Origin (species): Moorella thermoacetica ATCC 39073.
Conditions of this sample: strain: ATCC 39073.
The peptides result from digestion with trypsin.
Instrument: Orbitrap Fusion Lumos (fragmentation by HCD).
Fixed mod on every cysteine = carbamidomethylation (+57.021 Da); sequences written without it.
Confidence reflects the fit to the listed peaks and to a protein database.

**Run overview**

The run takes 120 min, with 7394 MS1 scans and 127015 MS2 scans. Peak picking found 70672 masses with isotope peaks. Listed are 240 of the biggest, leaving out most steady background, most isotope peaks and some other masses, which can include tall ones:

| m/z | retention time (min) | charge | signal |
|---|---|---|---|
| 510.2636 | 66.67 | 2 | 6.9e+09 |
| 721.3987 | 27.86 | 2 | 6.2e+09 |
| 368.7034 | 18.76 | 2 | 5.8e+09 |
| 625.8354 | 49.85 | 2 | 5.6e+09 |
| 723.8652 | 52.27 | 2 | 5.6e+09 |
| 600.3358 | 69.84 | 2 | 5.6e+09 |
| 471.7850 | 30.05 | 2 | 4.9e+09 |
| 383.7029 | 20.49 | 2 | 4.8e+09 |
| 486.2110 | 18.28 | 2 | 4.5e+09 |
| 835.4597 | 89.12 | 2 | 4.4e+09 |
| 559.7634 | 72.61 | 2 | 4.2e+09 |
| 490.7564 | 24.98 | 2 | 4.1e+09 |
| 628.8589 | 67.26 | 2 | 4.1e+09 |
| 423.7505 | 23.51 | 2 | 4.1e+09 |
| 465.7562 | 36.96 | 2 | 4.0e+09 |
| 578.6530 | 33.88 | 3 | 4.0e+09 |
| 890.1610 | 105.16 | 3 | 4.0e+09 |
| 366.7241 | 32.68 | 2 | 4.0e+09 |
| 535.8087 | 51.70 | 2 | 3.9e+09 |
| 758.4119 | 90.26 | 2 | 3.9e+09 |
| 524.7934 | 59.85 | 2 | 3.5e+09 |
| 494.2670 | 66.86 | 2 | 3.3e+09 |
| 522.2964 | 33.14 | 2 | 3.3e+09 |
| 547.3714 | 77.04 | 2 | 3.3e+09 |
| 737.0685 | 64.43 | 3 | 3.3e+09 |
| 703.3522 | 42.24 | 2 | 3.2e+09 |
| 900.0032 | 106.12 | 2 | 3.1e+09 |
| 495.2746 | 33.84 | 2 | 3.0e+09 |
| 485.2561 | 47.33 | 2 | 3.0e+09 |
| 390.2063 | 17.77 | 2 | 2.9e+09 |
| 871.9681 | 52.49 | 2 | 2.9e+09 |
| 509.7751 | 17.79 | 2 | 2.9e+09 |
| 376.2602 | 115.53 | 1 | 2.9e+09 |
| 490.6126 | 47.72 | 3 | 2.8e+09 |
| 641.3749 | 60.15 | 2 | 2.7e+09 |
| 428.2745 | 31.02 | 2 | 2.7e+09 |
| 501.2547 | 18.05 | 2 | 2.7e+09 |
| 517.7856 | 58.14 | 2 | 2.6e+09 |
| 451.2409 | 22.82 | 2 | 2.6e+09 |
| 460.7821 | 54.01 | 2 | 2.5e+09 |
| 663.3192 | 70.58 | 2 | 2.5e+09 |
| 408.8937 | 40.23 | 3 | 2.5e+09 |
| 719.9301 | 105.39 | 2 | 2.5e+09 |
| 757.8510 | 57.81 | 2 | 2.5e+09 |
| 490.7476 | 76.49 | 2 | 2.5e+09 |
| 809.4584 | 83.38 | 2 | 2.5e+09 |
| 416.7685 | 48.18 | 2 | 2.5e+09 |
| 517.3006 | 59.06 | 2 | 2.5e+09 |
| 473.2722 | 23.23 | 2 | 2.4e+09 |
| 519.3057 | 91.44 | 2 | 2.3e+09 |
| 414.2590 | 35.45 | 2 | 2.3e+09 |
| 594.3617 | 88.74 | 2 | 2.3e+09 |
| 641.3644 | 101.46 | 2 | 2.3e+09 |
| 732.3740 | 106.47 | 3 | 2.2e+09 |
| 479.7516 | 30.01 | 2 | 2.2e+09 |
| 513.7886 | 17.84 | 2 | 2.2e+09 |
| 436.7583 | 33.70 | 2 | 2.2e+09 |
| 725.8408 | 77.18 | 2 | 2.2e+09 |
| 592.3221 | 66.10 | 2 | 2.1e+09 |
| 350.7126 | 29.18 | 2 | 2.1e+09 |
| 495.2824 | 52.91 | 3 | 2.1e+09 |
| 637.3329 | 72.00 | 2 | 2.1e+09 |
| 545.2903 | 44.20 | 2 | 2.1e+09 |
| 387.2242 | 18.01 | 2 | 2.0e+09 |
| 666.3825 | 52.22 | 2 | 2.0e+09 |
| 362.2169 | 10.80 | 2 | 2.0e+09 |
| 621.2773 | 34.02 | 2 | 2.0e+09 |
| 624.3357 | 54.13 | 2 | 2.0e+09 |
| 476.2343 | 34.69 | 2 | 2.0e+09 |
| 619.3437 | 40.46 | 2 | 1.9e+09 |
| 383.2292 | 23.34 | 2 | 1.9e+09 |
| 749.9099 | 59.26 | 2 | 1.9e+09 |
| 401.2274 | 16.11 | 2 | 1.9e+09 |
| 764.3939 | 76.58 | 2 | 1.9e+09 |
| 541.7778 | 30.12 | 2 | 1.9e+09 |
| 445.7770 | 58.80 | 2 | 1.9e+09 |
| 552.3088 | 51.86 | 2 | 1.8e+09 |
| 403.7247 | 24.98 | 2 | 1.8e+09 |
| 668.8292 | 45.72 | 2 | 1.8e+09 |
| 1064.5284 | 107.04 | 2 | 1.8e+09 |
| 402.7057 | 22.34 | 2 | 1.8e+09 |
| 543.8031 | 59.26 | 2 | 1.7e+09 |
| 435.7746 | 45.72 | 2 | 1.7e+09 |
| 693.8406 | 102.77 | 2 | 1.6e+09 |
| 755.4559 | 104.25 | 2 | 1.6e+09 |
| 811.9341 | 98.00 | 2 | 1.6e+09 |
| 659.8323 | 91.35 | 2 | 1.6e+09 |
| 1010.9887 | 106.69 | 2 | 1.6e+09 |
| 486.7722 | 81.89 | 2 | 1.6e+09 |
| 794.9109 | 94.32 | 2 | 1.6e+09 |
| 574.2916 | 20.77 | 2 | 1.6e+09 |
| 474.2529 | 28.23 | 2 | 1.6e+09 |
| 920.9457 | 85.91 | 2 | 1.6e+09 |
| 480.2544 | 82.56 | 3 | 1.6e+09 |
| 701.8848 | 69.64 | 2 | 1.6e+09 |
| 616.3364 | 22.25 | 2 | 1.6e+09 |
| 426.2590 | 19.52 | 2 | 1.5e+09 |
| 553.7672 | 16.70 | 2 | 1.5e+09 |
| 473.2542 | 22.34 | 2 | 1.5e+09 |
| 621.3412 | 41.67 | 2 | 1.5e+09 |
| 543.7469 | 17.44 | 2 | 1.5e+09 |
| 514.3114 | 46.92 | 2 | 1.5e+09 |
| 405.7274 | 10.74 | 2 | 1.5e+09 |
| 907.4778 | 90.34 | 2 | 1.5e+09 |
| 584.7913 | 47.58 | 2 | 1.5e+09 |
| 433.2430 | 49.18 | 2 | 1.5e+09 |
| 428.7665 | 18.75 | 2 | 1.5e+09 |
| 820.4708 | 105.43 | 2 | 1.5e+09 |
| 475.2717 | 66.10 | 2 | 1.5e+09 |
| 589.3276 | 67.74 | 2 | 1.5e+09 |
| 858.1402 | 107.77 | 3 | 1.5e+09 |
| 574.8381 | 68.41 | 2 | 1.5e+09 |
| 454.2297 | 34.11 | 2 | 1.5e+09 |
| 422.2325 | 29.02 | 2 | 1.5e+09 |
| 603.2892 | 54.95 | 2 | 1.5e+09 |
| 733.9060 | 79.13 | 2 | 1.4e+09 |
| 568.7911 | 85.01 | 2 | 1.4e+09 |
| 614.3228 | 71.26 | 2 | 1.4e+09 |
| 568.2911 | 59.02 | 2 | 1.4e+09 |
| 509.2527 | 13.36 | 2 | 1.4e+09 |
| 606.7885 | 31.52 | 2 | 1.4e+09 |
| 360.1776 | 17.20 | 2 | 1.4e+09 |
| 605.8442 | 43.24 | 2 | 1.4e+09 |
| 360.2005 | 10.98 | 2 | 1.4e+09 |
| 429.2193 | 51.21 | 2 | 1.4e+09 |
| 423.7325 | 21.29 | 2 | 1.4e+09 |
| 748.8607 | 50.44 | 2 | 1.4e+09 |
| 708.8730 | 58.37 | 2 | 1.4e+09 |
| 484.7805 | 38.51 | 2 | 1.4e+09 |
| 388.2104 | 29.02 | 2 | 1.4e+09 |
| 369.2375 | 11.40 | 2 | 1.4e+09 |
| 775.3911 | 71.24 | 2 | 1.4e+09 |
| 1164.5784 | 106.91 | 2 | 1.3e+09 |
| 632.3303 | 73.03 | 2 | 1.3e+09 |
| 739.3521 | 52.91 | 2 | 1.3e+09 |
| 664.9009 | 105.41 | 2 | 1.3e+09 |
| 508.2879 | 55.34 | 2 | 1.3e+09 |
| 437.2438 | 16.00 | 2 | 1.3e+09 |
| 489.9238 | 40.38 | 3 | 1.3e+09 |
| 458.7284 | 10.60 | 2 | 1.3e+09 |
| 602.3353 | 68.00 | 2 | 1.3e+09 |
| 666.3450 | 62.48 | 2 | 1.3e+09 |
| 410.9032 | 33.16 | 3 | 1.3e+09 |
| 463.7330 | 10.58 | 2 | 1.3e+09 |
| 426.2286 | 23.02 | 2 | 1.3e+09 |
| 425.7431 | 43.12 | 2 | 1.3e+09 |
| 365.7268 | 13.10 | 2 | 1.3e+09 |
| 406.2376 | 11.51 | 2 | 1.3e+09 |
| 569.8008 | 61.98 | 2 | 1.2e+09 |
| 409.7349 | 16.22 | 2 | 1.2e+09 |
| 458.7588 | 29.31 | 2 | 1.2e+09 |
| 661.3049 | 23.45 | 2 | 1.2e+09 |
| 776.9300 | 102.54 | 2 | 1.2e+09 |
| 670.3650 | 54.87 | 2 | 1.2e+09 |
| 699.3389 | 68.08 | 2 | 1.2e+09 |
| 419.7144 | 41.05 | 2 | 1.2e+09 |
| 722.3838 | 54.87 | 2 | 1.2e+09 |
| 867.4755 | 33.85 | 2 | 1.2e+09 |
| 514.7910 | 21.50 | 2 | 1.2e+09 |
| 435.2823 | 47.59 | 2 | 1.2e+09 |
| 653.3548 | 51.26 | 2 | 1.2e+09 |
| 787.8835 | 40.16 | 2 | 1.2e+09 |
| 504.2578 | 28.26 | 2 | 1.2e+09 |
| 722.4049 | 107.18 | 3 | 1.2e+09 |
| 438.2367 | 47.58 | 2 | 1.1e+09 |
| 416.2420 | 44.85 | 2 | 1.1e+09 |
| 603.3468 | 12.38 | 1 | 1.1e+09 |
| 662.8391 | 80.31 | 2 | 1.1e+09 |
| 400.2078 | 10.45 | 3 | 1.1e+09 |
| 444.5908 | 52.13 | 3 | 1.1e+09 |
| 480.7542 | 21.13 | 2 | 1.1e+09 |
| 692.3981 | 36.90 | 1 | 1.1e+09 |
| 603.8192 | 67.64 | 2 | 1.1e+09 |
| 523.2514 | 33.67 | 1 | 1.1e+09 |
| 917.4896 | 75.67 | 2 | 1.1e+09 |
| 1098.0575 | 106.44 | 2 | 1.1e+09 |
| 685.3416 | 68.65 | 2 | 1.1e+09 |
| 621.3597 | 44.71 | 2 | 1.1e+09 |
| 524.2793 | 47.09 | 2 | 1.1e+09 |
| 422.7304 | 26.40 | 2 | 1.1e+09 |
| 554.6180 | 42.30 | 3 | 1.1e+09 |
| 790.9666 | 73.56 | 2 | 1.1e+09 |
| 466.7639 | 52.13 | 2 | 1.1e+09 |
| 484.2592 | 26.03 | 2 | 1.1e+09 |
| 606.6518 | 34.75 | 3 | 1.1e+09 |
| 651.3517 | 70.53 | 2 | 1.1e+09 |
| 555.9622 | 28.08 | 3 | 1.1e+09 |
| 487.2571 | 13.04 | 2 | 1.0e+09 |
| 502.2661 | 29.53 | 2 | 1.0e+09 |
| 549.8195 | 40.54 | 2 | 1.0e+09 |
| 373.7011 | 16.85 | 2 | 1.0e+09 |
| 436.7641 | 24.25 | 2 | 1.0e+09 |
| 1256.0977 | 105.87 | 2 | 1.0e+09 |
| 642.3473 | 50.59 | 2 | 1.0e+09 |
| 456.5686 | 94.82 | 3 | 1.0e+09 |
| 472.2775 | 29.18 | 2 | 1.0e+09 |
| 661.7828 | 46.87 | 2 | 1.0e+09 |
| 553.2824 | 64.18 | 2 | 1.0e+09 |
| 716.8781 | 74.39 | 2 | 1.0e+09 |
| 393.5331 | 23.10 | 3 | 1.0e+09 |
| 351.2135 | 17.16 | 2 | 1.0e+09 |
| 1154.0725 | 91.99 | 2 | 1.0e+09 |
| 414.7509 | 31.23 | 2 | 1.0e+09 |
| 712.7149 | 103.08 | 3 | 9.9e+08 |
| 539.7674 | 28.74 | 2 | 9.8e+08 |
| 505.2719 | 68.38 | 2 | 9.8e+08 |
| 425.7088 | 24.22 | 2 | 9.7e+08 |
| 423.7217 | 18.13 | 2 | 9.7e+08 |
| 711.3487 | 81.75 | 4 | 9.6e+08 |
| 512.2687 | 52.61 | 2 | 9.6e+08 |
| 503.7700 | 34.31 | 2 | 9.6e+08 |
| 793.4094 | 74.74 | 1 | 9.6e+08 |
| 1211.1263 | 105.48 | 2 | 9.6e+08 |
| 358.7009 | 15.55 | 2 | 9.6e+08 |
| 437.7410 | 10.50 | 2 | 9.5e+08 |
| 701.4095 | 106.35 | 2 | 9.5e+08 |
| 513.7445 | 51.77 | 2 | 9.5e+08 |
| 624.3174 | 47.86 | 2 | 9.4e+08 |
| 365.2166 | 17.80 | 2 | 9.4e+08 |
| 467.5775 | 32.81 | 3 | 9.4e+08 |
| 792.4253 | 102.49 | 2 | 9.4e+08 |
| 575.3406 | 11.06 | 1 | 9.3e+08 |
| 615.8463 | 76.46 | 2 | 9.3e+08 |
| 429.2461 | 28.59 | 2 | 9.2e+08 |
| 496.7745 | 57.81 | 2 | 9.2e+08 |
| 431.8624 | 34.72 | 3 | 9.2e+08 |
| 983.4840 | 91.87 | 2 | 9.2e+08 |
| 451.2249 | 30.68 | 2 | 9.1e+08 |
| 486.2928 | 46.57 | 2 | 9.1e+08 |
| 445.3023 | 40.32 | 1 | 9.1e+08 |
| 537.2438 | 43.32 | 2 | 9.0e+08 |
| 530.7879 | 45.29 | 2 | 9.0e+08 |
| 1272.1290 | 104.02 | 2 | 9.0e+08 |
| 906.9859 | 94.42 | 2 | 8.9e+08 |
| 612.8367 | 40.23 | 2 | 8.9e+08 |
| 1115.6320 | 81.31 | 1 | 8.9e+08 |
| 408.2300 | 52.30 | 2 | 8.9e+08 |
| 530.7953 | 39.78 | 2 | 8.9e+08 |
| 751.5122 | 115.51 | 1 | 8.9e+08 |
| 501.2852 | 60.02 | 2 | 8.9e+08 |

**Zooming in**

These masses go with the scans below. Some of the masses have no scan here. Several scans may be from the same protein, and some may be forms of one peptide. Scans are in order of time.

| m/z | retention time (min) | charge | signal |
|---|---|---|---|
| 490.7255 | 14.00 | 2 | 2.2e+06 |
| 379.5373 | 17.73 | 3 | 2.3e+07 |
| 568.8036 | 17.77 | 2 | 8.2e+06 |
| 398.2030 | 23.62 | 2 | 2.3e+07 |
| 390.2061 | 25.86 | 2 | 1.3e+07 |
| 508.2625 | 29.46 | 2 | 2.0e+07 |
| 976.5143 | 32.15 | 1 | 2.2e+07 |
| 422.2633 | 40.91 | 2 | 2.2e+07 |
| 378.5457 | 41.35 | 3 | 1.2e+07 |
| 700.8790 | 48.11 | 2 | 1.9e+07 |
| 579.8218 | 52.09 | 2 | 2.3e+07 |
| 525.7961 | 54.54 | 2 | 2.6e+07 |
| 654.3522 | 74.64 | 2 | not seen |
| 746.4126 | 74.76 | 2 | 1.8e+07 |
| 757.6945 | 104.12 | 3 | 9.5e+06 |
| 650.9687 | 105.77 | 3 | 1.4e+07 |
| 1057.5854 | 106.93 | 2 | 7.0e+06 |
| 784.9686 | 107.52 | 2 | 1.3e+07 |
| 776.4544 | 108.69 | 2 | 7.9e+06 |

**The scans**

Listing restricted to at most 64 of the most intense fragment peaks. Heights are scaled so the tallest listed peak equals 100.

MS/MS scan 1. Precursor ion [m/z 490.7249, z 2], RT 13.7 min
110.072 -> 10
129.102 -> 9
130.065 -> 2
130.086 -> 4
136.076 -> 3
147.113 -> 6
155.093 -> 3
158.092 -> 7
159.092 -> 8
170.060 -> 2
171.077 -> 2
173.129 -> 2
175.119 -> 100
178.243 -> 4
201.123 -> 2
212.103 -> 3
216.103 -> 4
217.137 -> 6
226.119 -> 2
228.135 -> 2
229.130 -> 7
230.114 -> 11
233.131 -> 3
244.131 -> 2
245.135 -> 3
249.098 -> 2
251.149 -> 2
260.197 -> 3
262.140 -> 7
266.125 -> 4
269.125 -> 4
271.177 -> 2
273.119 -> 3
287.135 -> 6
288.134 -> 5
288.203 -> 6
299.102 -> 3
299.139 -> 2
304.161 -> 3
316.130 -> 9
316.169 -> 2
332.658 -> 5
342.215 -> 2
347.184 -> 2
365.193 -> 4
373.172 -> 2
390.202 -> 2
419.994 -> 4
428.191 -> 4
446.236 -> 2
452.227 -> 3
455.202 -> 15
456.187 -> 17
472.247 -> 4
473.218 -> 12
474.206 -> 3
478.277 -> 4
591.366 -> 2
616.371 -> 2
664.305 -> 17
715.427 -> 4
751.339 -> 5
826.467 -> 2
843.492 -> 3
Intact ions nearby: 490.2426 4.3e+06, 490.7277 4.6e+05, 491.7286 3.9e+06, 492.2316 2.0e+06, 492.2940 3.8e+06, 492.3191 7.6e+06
Assignments: y1 +R (175.119), y3 +NY (452.227), y5 +PD (664.305), y5^2 (332.658), y6 +S (751.339), y8^2 +GT (455.202), b3 +AGT (230.114), y1-NH3 (158.092), b3-H2O (212.103), b4-H2O (299.139), Imm-Y (136.076)
Candidate: AGTSPDNYR (0.95)
Protein: Peptidase M16-like protein (Moth_1059, Q2RJL6)

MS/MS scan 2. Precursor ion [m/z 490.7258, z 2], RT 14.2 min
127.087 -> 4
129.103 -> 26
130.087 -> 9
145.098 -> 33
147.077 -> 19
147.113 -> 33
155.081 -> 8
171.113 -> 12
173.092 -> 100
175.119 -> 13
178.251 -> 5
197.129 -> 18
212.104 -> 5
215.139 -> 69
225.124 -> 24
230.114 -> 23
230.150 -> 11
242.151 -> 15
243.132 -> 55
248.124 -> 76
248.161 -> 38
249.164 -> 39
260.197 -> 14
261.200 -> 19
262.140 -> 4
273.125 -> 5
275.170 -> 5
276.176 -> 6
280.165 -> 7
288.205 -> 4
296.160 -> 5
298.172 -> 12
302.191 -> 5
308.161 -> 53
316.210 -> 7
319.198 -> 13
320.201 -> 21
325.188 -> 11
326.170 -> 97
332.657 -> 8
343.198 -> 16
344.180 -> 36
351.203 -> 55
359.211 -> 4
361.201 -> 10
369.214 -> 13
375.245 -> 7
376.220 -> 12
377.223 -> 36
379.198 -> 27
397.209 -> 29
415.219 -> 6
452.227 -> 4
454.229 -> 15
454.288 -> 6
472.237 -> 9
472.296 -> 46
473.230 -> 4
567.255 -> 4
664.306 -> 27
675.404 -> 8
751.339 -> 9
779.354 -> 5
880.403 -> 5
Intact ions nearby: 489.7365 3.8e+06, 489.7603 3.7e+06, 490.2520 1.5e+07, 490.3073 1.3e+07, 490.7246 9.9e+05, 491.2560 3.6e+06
Same precursor as scan 1 and at about the same time. Recurring here: scan 1's b3, y1, y3, y5, y5^2 and y6.
Assignments: y1 +R (175.119), y3 +NY (452.227), y4 +D (567.255), y5 +P (664.306), y5^2 (332.657), y6 +S (751.339), b3 +AGT (230.114), b3-H2O (212.104)
Candidate: AGTSPDNYR (0.80)
Protein: Peptidase M16-like protein (Moth_1059, Q2RJL6), if the peptide is right

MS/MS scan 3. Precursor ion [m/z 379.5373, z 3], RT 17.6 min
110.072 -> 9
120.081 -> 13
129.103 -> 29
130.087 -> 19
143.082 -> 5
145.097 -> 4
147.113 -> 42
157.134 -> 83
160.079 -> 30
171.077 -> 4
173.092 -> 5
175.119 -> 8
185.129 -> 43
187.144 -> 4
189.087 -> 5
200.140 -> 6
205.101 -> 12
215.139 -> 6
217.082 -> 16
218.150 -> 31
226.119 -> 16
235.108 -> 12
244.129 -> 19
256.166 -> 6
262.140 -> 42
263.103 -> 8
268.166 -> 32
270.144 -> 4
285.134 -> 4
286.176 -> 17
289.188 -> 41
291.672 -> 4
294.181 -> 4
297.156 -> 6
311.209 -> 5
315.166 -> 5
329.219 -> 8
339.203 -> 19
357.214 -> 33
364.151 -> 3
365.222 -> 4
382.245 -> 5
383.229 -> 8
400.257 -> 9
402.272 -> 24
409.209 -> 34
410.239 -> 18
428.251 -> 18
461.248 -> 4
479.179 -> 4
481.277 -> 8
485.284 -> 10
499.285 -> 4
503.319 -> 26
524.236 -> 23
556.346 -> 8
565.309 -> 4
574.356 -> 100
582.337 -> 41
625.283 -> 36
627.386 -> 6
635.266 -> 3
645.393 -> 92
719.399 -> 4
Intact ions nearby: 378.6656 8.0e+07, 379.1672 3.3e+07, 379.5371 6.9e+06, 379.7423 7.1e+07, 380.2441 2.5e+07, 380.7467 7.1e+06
Assignments: y1 +R (175.119), y4 +PVN (485.284), y5 +P (582.337), y5^2 (291.672), y6 +H (719.399), b2 +AA (143.082), y5-NH3 (565.309), Imm-H (110.072), Imm-F (120.081)
Candidate: AAQFHPPVNR (0.90)
Protein: Peptidase M16-like protein (Moth_1059, Q2RJL6)
Further peaks fit a co-eluting peptide: LAATLAAK/2 at m/z 379.74, with y1 (147.113), b2 (185.129), y2 (218.150), b3 (256.166), y3 (289.188), b4 (357.214), y4 (402.272), y5 (503.319), y6 (574.356), y7 (645.393)

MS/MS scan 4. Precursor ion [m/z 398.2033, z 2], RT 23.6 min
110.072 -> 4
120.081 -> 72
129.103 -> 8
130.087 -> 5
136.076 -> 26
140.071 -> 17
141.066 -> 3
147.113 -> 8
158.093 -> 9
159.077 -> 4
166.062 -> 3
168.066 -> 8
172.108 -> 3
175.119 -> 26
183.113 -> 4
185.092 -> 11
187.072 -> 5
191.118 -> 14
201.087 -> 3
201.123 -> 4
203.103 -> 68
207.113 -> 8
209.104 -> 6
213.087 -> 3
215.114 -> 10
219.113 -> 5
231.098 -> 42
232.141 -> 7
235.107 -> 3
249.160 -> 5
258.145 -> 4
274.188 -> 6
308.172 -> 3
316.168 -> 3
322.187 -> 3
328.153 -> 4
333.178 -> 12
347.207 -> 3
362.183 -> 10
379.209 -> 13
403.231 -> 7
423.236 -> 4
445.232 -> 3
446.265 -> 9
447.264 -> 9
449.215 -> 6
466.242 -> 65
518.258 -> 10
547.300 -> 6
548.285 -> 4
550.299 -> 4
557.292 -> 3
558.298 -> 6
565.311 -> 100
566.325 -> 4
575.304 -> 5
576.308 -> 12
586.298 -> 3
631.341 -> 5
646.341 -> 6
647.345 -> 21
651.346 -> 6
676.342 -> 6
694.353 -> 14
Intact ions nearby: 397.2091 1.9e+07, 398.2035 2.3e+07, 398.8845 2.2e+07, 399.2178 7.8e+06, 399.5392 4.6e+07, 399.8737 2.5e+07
Assignments: y1 +R (175.119), y2 +G (232.141), y3 +F (379.209), y4 +S (466.242), y5 +V (565.311), y6 +E (694.353), b2 +TE (231.098), y1-NH3 (158.093), y2-NH3 (215.114), y3-NH3 (362.183), y4-NH3 (449.215), y5-H2O (547.300), y5-NH3 (548.285), y6-H2O (676.342), b2-H2O (213.087), a2 (203.103), int SF-CO (207.113), int SF (235.107), Imm-F (120.081)
Candidate: TEVSFGR (0.99)
Protein: Peptidase M16-like protein (Moth_1059, Q2RJL6)
Further peaks fit a co-eluting peptide: FAELGEK/2 at m/z 397.21, with y1 (147.113), b2 (219.113), y3 (333.178), y4 (446.265), b5 (518.258), y5 (575.304), y6 (646.341)

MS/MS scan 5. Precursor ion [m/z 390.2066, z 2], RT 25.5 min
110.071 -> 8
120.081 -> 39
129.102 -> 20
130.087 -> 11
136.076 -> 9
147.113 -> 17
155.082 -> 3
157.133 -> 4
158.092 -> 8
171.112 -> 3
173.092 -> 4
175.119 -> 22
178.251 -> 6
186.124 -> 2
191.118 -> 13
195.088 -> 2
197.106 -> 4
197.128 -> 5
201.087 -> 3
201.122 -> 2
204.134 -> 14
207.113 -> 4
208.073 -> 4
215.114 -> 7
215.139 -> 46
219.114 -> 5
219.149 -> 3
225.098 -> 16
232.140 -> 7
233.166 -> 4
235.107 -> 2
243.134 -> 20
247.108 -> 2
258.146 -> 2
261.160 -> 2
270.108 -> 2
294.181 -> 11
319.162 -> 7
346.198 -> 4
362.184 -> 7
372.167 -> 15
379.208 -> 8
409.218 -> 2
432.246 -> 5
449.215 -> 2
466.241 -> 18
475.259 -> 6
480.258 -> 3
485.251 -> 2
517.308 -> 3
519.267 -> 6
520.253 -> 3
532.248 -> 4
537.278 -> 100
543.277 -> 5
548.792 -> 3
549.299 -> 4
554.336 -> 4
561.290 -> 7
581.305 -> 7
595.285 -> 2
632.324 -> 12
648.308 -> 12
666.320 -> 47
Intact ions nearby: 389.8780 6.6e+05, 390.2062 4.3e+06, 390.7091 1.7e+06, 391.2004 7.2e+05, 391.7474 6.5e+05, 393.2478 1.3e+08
Assignments: y1 +R (175.119), y2 +G (232.140), y3 +F (379.208), y4 +S (466.241), y5 +A (537.278), y6 +E (666.320), b2 +LE (243.134), y1-NH3 (158.092), y2-NH3 (215.114), y3-NH3 (362.184), y4-NH3 (449.215), y5-H2O (519.267), y5-NH3 (520.253), y6-H2O (648.308), a2 (215.139), int EA-CO (173.092), int EA (201.087), int SF-CO (207.113), int SF (235.107), Imm-F (120.081)
Candidate: LEASFGR (0.99)
Protein: Peptidase M16-like protein (Moth_1059, Q2RJL6)

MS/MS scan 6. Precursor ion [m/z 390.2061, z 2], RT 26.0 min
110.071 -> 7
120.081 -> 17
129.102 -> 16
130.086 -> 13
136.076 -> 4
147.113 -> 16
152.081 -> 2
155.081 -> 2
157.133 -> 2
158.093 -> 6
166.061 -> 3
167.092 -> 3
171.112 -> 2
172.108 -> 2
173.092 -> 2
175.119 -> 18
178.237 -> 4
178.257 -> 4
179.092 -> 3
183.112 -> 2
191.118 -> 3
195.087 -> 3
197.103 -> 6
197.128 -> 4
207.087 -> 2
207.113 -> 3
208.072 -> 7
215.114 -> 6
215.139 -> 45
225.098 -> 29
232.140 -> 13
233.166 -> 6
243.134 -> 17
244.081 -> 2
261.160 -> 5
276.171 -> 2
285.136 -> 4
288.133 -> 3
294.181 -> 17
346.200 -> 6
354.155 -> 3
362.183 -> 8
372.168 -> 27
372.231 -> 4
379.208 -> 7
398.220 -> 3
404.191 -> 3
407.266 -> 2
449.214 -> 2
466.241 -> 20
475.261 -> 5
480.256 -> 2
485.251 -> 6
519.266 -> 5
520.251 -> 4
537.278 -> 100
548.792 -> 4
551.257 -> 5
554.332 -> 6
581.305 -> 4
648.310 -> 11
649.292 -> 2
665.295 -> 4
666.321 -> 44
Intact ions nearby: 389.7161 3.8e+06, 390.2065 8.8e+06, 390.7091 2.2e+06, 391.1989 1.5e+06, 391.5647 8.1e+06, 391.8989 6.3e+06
The same precursor as scan 5 and at about the same time. Recurring here: that scan's b2, y1, y2, y3, y4, y5 and y6.
Assignments: y1 +R (175.119), y2 +G (232.140), y3 +F (379.208), y4 +S (466.241), y5 +A (537.278), y6 +E (666.321), b2 +LE (243.134), y1-NH3 (158.093), y2-NH3 (215.114), y3-NH3 (362.183), y4-NH3 (449.214), y5-H2O (519.266), y5-NH3 (520.251), y6-H2O (648.310), y6-NH3 (649.292), a2 (215.139), Imm-F (120.081)
Candidate: LEASFGR (0.99)
Protein: Peptidase M16-like protein (Moth_1059, Q2RJL6)

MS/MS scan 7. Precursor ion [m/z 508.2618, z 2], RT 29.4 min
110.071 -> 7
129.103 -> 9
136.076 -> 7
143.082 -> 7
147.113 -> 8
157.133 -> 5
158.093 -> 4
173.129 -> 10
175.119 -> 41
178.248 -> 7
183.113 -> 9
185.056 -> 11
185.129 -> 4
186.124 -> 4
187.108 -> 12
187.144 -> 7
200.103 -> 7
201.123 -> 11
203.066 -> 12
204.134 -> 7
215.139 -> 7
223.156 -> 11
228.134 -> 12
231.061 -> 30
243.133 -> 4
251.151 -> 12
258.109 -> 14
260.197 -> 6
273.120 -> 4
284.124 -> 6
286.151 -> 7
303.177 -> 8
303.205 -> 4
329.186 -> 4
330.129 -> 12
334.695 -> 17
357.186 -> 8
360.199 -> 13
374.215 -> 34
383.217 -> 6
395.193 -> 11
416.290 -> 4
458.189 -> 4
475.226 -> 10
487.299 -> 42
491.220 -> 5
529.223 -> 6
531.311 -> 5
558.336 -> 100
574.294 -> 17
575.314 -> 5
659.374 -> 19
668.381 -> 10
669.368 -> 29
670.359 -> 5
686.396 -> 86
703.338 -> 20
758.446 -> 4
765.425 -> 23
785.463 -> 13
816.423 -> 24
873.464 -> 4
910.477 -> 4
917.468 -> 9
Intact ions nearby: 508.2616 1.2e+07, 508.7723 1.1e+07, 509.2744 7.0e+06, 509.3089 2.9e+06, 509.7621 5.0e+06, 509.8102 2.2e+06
Assignments: y1 +R (175.119), y2 +Q (303.177), y3 +A (374.215), y4 +L (487.299), y5 +A (558.336), y6 +Q (686.396), y7 +V (785.463), b2 +DD (231.061), b3 +V (330.129), b4 +Q (458.189), b5 +A (529.223), y1-NH3 (158.093), y2-NH3 (286.151), y3-NH3 (357.186), y6-NH3 (669.368), a2 (203.066), int AL-CO (157.133), int AL (185.129), int QA (200.103), int VQ (228.134)
Candidate: DDVQALAQR (0.99)
Protein: Peptidase M16-like protein (Moth_1059, Q2RJL6)
Further peaks fit a co-eluting peptide: AADVGADLVGK/2 at m/z 508.27, with b2 (143.082), y1 (147.113), y2 (204.134), b3 (258.109), y3 (303.205), y5 (531.311), y7 (659.374), y8 (758.446), y9 (873.464)

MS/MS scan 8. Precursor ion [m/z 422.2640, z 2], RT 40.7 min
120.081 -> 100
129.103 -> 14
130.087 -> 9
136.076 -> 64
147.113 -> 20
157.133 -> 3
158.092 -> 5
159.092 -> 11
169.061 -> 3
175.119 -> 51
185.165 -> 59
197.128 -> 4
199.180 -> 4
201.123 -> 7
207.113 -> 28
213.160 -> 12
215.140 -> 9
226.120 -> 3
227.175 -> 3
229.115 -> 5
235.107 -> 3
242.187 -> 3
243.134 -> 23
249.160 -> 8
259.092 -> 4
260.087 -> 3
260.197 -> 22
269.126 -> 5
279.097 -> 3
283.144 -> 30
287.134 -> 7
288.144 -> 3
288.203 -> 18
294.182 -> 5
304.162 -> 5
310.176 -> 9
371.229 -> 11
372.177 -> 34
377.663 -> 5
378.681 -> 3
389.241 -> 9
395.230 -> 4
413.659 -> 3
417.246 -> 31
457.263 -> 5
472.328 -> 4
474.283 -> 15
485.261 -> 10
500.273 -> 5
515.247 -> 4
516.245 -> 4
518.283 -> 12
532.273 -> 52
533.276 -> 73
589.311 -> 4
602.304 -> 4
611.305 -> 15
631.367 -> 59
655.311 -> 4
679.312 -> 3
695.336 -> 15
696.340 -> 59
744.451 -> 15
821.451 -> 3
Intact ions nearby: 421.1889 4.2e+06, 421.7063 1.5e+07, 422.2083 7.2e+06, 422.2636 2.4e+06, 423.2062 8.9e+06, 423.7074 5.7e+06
Assignments: y1 +K (147.113), y2 +I (260.197), y3 +E (389.241), y4 +E (518.283), y5 +L (631.367), y6 +I (744.451), b2 +VI (213.160), y1-H2O (129.103), y1-NH3 (130.087), y2-H2O (242.187), y3-H2O (371.229), y4-H2O (500.273), a2 (185.165), int LEE (372.177), int ILEE (485.261)
Candidate: VILEEIK (0.99)
Protein: Peptidase M16-like protein (Moth_1059, Q2RJL6)

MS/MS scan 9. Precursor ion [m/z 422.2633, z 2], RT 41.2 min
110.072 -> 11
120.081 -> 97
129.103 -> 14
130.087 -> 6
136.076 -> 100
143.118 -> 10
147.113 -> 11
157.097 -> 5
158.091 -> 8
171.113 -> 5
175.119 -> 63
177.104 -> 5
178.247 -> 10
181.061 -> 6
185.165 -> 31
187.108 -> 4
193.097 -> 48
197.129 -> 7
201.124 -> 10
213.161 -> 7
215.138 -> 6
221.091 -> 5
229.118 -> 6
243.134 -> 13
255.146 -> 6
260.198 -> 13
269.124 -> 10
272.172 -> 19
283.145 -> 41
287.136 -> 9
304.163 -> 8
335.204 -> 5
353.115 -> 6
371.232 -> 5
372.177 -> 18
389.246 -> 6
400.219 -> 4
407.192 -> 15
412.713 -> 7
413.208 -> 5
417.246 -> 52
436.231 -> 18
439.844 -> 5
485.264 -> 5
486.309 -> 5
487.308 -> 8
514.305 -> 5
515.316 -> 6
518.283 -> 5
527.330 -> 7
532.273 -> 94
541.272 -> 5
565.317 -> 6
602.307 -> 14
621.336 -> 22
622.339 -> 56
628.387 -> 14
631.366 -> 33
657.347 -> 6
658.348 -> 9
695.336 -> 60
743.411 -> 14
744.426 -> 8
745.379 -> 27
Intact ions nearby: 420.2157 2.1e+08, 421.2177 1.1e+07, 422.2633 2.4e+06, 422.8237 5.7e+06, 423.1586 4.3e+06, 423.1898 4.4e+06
The same precursor as scan 8. The peaks in common include that scan's b2, y1, y2, y4 and y5.
Assignments: y1 +K (147.113), y2 +I (260.198), y4 +EE (518.283), y5 +L (631.366), b2 +VI (213.161), y1-H2O (129.103), y1-NH3 (130.087), y3-H2O (371.232), a2 (185.165)
Candidate: VILEEIK (0.90)
Protein: Peptidase M16-like protein (Moth_1059, Q2RJL6)

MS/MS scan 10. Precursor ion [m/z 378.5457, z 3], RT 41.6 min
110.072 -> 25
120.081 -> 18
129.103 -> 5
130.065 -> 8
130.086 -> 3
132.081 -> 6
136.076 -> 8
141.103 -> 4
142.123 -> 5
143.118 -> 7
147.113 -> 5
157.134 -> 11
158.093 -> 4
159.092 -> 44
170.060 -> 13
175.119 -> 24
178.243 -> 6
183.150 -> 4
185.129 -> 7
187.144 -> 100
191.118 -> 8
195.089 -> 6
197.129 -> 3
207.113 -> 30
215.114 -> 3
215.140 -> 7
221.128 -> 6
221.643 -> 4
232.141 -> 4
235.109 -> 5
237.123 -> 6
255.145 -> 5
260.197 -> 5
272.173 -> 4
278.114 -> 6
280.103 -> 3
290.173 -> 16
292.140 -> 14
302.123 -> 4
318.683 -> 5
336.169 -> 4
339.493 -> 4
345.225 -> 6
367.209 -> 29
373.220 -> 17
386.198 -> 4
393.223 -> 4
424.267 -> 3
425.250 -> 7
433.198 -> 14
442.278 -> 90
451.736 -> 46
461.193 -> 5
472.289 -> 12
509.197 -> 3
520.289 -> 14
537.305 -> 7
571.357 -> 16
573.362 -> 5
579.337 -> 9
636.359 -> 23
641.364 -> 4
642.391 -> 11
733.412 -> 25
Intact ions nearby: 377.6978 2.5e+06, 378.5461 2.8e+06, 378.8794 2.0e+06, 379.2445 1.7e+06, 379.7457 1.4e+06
Assignments: y1 +R (175.119), y2 +G (232.141), y3 +L (345.225), y4 +P (442.278), y4^2 (221.643), y5 +H (579.337), y5^2 (290.173), y6 +G (636.359), y6^2 (318.683), y7 +P (733.412), y7^2 (367.209), b2 +TI (215.140), y1-NH3 (158.093), y2-NH3 (215.114), y4-H2O (424.267), y4-NH3 (425.250), y8-NH3^2 (451.736), b2-H2O (197.129), b7-H2O^2 (386.198), a2 (187.144), a3 (373.220), int GH (195.089), int PGH (292.140), Imm-H (110.072), Imm-W (159.092)
Candidate: TIWPGHPLGR (0.99)
Protein: Peptidase M16-like protein (Moth_1059, Q2RJL6)

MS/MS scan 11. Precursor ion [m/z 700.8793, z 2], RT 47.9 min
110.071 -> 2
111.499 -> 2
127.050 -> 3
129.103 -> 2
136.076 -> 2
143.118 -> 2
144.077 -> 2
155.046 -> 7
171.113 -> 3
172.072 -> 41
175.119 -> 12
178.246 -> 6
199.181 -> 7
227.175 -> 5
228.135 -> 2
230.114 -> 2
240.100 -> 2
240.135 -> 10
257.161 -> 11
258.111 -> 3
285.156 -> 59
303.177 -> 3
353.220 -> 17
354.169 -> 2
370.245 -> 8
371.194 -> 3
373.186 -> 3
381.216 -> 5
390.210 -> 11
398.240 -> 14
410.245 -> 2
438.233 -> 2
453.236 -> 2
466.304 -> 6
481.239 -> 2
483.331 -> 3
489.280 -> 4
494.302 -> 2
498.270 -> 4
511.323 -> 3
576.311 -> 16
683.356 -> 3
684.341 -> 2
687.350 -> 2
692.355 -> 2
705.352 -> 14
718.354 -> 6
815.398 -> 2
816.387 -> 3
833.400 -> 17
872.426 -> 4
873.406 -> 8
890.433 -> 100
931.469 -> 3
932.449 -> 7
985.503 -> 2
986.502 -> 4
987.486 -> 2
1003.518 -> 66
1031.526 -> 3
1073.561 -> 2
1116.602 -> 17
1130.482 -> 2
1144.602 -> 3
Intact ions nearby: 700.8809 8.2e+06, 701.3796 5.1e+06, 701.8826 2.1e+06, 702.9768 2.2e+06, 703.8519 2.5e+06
Assignments: y1 +R (175.119), y2 +Q (303.177), y3 +S (390.210), y4 +V (489.280), y5 +S (576.311), y6 +E (705.352), y8 +GQ (890.433), y9 +L (1003.518), y10 +L (1116.602), b2 +GN (172.072), b3 +L (285.156), b4 +L (398.240), b5 +L (511.323), y3-NH3 (373.186), y7-H2O (815.398), y7-NH3 (816.387), y8-H2O (872.426), y8-NH3 (873.406), y9-H2O (985.503), b2-NH3 (155.046), b4-NH3 (381.216), b5-NH3 (494.302), a2 (144.077), a3 (257.161), a4 (370.245), a5 (483.331), int LG-CO (143.118), int LG (171.113), int LL-CO (199.181), int LL (227.175), int NL (228.135), int QE-CO (230.114), int QE-H2O (240.100), int QE (258.111)
Candidate: GNLLLGQESVSQR (0.99)
Protein: Peptidase M16-like protein (Moth_1059, Q2RJL6)

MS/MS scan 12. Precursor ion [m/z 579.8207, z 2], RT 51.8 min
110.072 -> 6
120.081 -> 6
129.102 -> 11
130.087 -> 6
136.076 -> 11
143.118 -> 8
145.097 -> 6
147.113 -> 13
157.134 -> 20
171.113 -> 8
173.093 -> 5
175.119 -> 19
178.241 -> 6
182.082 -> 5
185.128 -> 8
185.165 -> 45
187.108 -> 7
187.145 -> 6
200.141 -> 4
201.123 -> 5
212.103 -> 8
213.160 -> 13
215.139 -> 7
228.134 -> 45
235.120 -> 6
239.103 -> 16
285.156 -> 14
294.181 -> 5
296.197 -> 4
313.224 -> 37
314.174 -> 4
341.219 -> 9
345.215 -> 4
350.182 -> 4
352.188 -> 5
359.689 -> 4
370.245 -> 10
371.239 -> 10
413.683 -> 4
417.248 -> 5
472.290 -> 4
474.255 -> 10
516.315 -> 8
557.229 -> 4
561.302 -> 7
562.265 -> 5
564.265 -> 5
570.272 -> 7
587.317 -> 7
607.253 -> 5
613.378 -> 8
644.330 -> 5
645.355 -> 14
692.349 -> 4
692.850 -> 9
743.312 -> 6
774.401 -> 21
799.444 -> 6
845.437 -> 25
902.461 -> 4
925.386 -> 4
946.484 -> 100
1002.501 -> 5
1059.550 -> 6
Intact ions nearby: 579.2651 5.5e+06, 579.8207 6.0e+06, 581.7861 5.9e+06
Assignments: y1 +R (175.119), y3 +IE (417.248), y4 +V (516.315), y5 +E (645.355), y6 +E (774.401), y7 +A (845.437), y8 +T (946.484), b2 +VI (213.160), y5-H2O^2 (314.174), b3-H2O (296.197), a2 (185.165)
Candidate: VITAEEVIER (0.99)
Protein: Peptidase M16-like protein (Moth_1059, Q2RJL6)

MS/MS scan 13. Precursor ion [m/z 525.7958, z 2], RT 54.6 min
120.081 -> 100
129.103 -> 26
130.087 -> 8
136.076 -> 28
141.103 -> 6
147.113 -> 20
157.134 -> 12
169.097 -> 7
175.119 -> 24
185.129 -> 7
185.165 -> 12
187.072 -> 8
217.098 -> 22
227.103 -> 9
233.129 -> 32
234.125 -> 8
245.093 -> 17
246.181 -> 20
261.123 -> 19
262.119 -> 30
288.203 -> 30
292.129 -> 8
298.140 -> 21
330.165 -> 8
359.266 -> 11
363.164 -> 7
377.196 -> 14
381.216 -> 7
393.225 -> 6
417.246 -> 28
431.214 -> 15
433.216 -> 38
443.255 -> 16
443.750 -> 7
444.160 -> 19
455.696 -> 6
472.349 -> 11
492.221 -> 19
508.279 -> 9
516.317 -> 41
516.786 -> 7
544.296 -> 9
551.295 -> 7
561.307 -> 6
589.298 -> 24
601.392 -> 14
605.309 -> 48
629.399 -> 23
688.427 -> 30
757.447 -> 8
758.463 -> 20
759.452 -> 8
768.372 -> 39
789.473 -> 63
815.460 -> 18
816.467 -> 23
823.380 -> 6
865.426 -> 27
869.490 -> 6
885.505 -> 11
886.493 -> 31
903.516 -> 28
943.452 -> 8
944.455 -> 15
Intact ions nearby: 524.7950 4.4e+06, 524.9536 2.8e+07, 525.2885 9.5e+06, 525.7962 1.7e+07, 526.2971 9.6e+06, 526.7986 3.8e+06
Assignments: y1 +K (147.113), y2 +V (246.181), y3 +I (359.266), y4 +L (472.349), y5 +E (601.392), y6 +S (688.427), y7 +T (789.473), y8 +N (903.516), b2 +FN (262.119), b3 +T (363.164), y1-H2O (129.103), y1-NH3 (130.087), y8-H2O (885.505), y8-NH3 (886.493), y8-H2O^2 (443.255), y8-NH3^2 (443.750), b2-NH3 (245.093), a2 (234.125), p-H2O^2 (516.786), int SEL (330.165), int TSEL (431.214), Imm-F (120.081)
Candidate: FNTSELIVK (0.99)
Protein: Peptidase M16-like protein (Moth_1059, Q2RJL6)
Further peaks fit a co-eluting peptide: KYPEAPAGELVELR/3 at m/z 524.62, with y1 (175.119), y2 (288.203), y3 (417.246), y4 (516.317), b5 (589.298), y5 (629.399), y7 (815.460), b9 (943.452)

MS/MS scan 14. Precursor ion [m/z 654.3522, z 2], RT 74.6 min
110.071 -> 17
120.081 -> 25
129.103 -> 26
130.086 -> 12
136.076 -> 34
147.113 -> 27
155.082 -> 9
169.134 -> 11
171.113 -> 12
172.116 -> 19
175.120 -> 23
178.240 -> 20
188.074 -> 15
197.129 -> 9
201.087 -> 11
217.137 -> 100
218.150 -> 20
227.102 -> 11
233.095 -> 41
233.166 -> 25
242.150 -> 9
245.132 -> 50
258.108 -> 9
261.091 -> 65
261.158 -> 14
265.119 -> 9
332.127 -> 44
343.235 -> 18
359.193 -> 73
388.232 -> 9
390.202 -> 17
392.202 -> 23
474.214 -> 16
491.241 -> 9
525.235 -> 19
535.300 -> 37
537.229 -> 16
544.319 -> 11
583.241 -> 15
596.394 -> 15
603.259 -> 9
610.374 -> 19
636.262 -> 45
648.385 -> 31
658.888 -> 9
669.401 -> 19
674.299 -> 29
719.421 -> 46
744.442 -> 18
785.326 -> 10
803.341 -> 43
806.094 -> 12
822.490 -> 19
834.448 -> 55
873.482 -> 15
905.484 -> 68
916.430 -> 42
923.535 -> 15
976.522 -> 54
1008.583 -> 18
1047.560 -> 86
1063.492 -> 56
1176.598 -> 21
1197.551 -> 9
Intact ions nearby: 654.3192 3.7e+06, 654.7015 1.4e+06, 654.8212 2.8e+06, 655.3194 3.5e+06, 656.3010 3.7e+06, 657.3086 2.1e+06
Assignments: y1 +R (175.120), y5 (544.319), y7 +TV (744.442), y8 +E (873.482), b2 +LG (171.113), y11-H2O (1176.598), Imm-Y (136.076)
Candidate: LGTYETVAALNR (0.75)
Protein: Peptidase M16-like protein (Moth_1059, Q2RJL6), if the peptide is right

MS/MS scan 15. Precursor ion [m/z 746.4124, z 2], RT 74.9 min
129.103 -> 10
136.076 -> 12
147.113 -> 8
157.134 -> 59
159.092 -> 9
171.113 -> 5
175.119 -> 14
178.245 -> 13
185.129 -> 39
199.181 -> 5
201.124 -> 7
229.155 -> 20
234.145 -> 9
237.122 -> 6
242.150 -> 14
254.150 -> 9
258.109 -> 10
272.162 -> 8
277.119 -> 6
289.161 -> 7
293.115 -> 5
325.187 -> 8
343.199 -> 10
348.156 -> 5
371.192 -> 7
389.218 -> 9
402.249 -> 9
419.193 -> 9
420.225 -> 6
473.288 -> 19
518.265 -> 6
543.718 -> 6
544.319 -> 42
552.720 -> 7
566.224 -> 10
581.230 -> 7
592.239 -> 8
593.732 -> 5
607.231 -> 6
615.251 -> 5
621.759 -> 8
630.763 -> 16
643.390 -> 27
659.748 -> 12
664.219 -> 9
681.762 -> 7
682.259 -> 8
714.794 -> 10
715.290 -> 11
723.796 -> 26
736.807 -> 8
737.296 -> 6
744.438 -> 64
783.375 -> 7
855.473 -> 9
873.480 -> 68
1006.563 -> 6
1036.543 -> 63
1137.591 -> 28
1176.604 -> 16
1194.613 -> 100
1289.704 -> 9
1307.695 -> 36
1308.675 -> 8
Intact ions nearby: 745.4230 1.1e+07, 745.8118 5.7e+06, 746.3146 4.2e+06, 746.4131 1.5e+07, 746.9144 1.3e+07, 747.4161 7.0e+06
Assignments: y1 +R (175.119), y2 +N (289.161), y3 +L (402.249), y4 +A (473.288), y5 +A (544.319), y6 +V (643.390), y7 +T (744.438), y8 +E (873.480), y9 +Y (1036.543), y10 +T (1137.591), y11 +G (1194.613), y12 +L (1307.695), b2 +AI (185.129), y8-H2O (855.473), y11-H2O (1176.604), a2 (157.134), int LG (171.113), int TV (201.124), int VAA (242.150), int LGT-H2O (254.150), int LGT (272.162), int YE (293.115), int TVAA (343.199), Imm-Y (136.076)
Candidate: AILGTYETVAALNR (0.99)
Protein: Peptidase M16-like protein (Moth_1059, Q2RJL6)

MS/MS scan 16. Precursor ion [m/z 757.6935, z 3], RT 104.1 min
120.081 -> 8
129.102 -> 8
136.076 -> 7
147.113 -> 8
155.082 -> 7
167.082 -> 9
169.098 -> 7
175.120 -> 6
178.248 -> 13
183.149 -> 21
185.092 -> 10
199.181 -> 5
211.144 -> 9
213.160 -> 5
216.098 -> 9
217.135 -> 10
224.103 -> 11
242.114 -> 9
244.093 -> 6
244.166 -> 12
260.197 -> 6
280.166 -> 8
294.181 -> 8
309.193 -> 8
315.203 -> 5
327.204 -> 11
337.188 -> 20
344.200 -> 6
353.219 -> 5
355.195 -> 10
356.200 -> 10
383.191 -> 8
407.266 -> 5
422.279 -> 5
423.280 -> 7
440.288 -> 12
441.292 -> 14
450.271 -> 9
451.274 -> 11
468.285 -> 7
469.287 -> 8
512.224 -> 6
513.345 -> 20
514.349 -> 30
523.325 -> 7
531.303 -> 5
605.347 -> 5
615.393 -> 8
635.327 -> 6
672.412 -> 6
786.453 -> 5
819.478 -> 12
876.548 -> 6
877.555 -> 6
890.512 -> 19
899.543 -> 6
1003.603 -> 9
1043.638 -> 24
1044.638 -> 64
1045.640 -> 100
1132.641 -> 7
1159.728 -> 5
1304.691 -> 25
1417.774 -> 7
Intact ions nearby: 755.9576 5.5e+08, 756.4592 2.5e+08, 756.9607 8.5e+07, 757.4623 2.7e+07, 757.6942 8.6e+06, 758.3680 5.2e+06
Assignments: y1 +K (147.113), y2 +F (294.181), y3 +L (407.266), y6 +EHL (786.453), y7 +L (899.543), y7^2 (450.271), b2 +NE (244.093), y1-H2O (129.102), a2 (216.098), Imm-F (120.081)
Candidate: NEDEDNQGVSHFLEHLLFK (0.90)
Protein: Peptidase M16-like protein (Moth_1059, Q2RJL6)

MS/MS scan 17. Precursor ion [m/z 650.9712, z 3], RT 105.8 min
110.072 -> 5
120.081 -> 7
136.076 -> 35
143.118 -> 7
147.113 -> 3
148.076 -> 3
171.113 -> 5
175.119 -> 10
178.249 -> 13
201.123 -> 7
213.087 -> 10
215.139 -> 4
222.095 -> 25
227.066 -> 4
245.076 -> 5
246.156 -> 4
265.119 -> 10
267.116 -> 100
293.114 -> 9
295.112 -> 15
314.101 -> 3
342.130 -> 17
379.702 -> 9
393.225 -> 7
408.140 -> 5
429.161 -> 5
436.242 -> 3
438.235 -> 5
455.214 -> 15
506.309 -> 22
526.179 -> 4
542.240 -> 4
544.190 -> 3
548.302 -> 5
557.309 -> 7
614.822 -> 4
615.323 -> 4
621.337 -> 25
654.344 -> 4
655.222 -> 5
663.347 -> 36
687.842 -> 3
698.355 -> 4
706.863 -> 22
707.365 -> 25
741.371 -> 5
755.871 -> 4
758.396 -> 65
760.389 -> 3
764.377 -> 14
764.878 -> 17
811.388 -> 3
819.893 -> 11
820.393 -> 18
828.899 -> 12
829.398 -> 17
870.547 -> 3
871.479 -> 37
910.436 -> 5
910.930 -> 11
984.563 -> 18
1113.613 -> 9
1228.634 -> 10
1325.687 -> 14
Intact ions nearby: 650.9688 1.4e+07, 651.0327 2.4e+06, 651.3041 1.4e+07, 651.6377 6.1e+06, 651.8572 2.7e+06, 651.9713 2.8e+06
Assignments: y1 +R (175.119), y2 +A (246.156), y3 +F (393.225), y4 +L (506.309), y5 +D (621.337), y6 +H (758.396), y6^2 (379.702), y7 +I (871.479), y7^2 (436.242), y8 +L (984.563), y9 +E (1113.613), y9^2 (557.309), y10 +D (1228.634), y10^2 (614.822), y11 +P (1325.687), y11^2 (663.347), y12^2 +S (706.863), y13^2 +D (764.377), y14^2 +E (828.899), y15^2 +Y (910.436), b2 +MY (295.112), y6-NH3 (741.371), y9-H2O^2 (548.302), y11-H2O^2 (654.344), y12-NH3^2 (698.355), y14-H2O^2 (819.893), y14-NH3^2 (820.393), a2 (267.116), int PD (213.087), int ED-H2O (227.066), int ED (245.076), int YE-CO (265.119), int YE (293.114), int PDE (342.130), int YED (408.140), int EDSP (429.161), int PDEL (455.214), Imm-H (110.072), Imm-F (120.081), Imm-Y (136.076), y10^2 13C (615.323), y12^2 13C (707.365), y13^2 13C (764.878), y14^2 13C (829.398), y15^2 13C (910.930)
Candidate: MYEDSPDELIHDLFAR (0.99)
Protein: Peptidase M16-like protein (Moth_1059, Q2RJL6)

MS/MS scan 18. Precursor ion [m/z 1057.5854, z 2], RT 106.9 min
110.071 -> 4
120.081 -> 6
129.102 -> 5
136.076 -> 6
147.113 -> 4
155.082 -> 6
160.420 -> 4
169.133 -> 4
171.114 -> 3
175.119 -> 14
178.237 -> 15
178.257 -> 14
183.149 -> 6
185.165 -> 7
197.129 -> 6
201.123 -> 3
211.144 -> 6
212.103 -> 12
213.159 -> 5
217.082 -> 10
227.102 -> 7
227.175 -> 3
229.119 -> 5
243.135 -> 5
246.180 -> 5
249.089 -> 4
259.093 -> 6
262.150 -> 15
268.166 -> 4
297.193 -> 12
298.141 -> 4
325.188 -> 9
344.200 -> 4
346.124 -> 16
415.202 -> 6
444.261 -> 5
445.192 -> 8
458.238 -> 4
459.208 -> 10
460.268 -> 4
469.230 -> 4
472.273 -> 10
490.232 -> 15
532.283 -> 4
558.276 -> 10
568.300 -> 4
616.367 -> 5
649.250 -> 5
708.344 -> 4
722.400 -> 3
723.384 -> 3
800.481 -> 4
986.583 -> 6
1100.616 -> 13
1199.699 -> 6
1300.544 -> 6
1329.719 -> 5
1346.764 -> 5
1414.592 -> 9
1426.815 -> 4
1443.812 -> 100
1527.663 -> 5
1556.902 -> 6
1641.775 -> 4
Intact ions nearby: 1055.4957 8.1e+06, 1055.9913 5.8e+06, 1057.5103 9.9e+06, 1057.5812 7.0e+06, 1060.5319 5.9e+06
Assignments: y1 +R (175.119), y3 +WV (460.268), y5 +GV (616.367), y7 +AL (800.481), y9 +SV (986.583), y10 +N (1100.616), y11 +V (1199.699), y12 +F (1346.764), y13 +P (1443.812), y13^2 (722.400), y14 +I (1556.902), b2 +IV (213.159), b5 +SEE (558.276), y12-NH3 (1329.719), a2 (185.165), int PFV (344.200), int SEE (346.124), int VSEE (445.192), int PFVN (458.238), int SEEI (459.208), int EEIP (469.230), Imm-F (120.081)
Candidate: IVSEEIPFVNSVALGVWVR (0.99)
Protein: Peptidase M16-like protein (Moth_1059, Q2RJL6)

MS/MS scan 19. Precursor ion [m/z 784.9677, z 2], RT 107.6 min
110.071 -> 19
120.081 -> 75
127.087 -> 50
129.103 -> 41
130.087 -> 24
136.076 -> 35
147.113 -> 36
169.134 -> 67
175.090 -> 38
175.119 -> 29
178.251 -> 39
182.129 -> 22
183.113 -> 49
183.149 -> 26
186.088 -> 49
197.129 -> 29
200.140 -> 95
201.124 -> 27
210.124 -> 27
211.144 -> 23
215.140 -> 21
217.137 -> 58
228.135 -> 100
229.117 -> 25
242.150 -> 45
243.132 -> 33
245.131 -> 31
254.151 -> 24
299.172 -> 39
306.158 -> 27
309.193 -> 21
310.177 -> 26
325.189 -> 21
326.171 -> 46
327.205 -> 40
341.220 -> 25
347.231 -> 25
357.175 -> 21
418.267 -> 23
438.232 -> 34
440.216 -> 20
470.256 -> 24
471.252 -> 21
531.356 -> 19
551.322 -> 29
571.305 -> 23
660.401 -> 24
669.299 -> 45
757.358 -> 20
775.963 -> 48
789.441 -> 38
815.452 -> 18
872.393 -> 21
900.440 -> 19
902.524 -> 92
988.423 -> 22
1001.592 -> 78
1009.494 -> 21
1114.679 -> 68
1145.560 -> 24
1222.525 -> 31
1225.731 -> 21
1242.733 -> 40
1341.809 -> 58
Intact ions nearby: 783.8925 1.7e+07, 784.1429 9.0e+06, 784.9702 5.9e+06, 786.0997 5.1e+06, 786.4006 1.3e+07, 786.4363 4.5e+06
Assignments: y1 +K (147.113), y3 +SL (347.231), y4 +A (418.267), y5 +L (531.356), y6 +E (660.401), y7 +E (789.441), y8 +L (902.524), y9 +V (1001.592), y10 +L (1114.679), y11 +Q (1242.733), y12 +V (1341.809), b2 +QV (228.135), b3 +V (327.205), y1-H2O (129.103), y1-NH3 (130.087), b2-H2O (210.124), b3-H2O (309.193), b3-NH3 (310.177), b4-NH3 (438.232), b5-NH3 (551.322), a2 (200.140), p-H2O^2 (775.963), int SL-H2O (183.113), int SL (201.124), int QL (242.150), int VQL (341.220)
Candidate: QVVQLVLEELASLK (0.99)
Protein: Peptidase M16-like protein (Moth_1059, Q2RJL6)

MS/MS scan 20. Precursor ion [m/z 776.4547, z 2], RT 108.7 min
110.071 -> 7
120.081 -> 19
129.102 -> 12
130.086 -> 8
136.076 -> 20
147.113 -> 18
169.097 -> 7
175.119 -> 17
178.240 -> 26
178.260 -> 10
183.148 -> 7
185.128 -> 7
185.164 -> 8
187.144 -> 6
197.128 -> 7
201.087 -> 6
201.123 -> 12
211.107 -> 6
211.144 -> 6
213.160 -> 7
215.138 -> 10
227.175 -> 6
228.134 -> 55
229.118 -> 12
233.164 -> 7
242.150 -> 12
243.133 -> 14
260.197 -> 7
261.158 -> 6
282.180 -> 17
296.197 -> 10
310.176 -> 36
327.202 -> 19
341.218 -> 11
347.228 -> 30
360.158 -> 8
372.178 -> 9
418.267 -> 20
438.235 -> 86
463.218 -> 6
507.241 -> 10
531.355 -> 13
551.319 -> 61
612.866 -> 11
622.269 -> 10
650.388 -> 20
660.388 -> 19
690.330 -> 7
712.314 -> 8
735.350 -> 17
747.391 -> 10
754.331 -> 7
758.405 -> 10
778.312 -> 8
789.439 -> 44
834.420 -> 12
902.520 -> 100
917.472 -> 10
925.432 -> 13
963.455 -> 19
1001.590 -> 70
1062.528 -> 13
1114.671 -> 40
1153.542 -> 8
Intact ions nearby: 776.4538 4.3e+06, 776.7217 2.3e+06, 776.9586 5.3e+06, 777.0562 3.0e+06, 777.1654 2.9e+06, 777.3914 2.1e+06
Relative to scan 19, this peptide measures about 17.03 Da lighter. Shared peaks include scan 19's y3, y4, y5, y6, y7, y8, y9 and y10. Shifted by that mass: scan 19's b2 to 211.107, b3 to 310.176.
Assignments: y1 +K (147.113), y2 +L (260.197), y3 +S (347.228), y4 +A (418.267), y5 +L (531.355), y6 +E (660.388), y7 +E (789.439), y8 +L (902.520), y9 +V (1001.590), y10 +L (1114.671), b2 +(pyro)-QV (211.107), b3 +V (310.176), b4 +Q (438.235), b5 +L (551.319), b6 +V (650.388), y1-H2O (129.102), y1-NH3 (130.086), y11-H2O^2 (612.866), a3 (282.180), int LA (185.128), int LV-CO (185.164), int SL (201.123), int LV (213.160), int LE-CO (215.138), int VQ (228.134), int QL (242.150), int LE (243.133), int VVQ (327.202), int VQL (341.218), int LEE (372.178)
Candidate: (pyro)-QVVQLVLEELASLK (0.99)
Protein: Peptidase M16-like protein (Moth_1059, Q2RJL6)
Further peaks fit a co-eluting peptide: IDPALADAEGEAIVEVLDSEGSK/3 at m/z 776.72, with b2 (229.118), y5 (507.241), y6 (622.269), y7 (735.350), y8 (834.420), y10 (1062.528), b12 (1153.542)

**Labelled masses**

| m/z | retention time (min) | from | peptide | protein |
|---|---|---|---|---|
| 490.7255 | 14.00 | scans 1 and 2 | AGTSPDNYR | Peptidase M16-like protein (Q2RJL6) |
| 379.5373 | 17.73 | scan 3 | AAQFHPPVNR | Peptidase M16-like protein (Q2RJL6) |
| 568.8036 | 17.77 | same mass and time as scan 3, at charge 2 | AAQFHPPVNR | Peptidase M16-like protein (Q2RJL6) |
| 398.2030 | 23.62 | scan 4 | TEVSFGR | Peptidase M16-like protein (Q2RJL6) |
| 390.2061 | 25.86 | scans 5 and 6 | LEASFGR | Peptidase M16-like protein (Q2RJL6) |
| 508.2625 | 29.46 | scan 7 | DDVQALAQR | Peptidase M16-like protein (Q2RJL6) |
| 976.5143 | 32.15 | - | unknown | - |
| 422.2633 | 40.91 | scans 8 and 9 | VILEEIK | Peptidase M16-like protein (Q2RJL6) |
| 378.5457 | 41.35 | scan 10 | TIWPGHPLGR | Peptidase M16-like protein (Q2RJL6) |
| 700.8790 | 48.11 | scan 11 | GNLLLGQESVSQR | Peptidase M16-like protein (Q2RJL6) |
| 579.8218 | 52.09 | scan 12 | VITAEEVIER | Peptidase M16-like protein (Q2RJL6) |
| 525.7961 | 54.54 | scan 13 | FNTSELIVK | Peptidase M16-like protein (Q2RJL6) |
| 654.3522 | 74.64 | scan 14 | LGTYETVAALNR (uncertain) | Peptidase M16-like protein (Q2RJL6), if the peptide is right |
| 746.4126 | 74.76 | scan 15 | AILGTYETVAALNR | Peptidase M16-like protein (Q2RJL6) |
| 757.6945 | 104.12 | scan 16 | NEDEDNQGVSHFLEHLLFK | Peptidase M16-like protein (Q2RJL6) |
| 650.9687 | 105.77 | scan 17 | MYEDSPDELIHDLFAR | Peptidase M16-like protein (Q2RJL6) |
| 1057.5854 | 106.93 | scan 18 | IVSEEIPFVNSVALGVWVR | Peptidase M16-like protein (Q2RJL6) |
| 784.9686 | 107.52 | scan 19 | QVVQLVLEELASLK | Peptidase M16-like protein (Q2RJL6) |
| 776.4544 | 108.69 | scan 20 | (pyro)-QVVQLVLEELASLK | Peptidase M16-like protein (Q2RJL6) |

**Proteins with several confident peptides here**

- Scans 1, 3, 4, 5, 6, 7, 8, 9, 10, 11, 12, 13, 15, 16, 17, 18, 19 and 20: 15 peptides of Peptidase M16-like protein (Moth_1059, Q2RJL6). These scans cover residues 13-31, 36-54, 122-168, 192-207, 214-223, 301-323, 341-353, 360-376 and 383-391 of its 421 residues. Scans 2 and 14 may belong here too.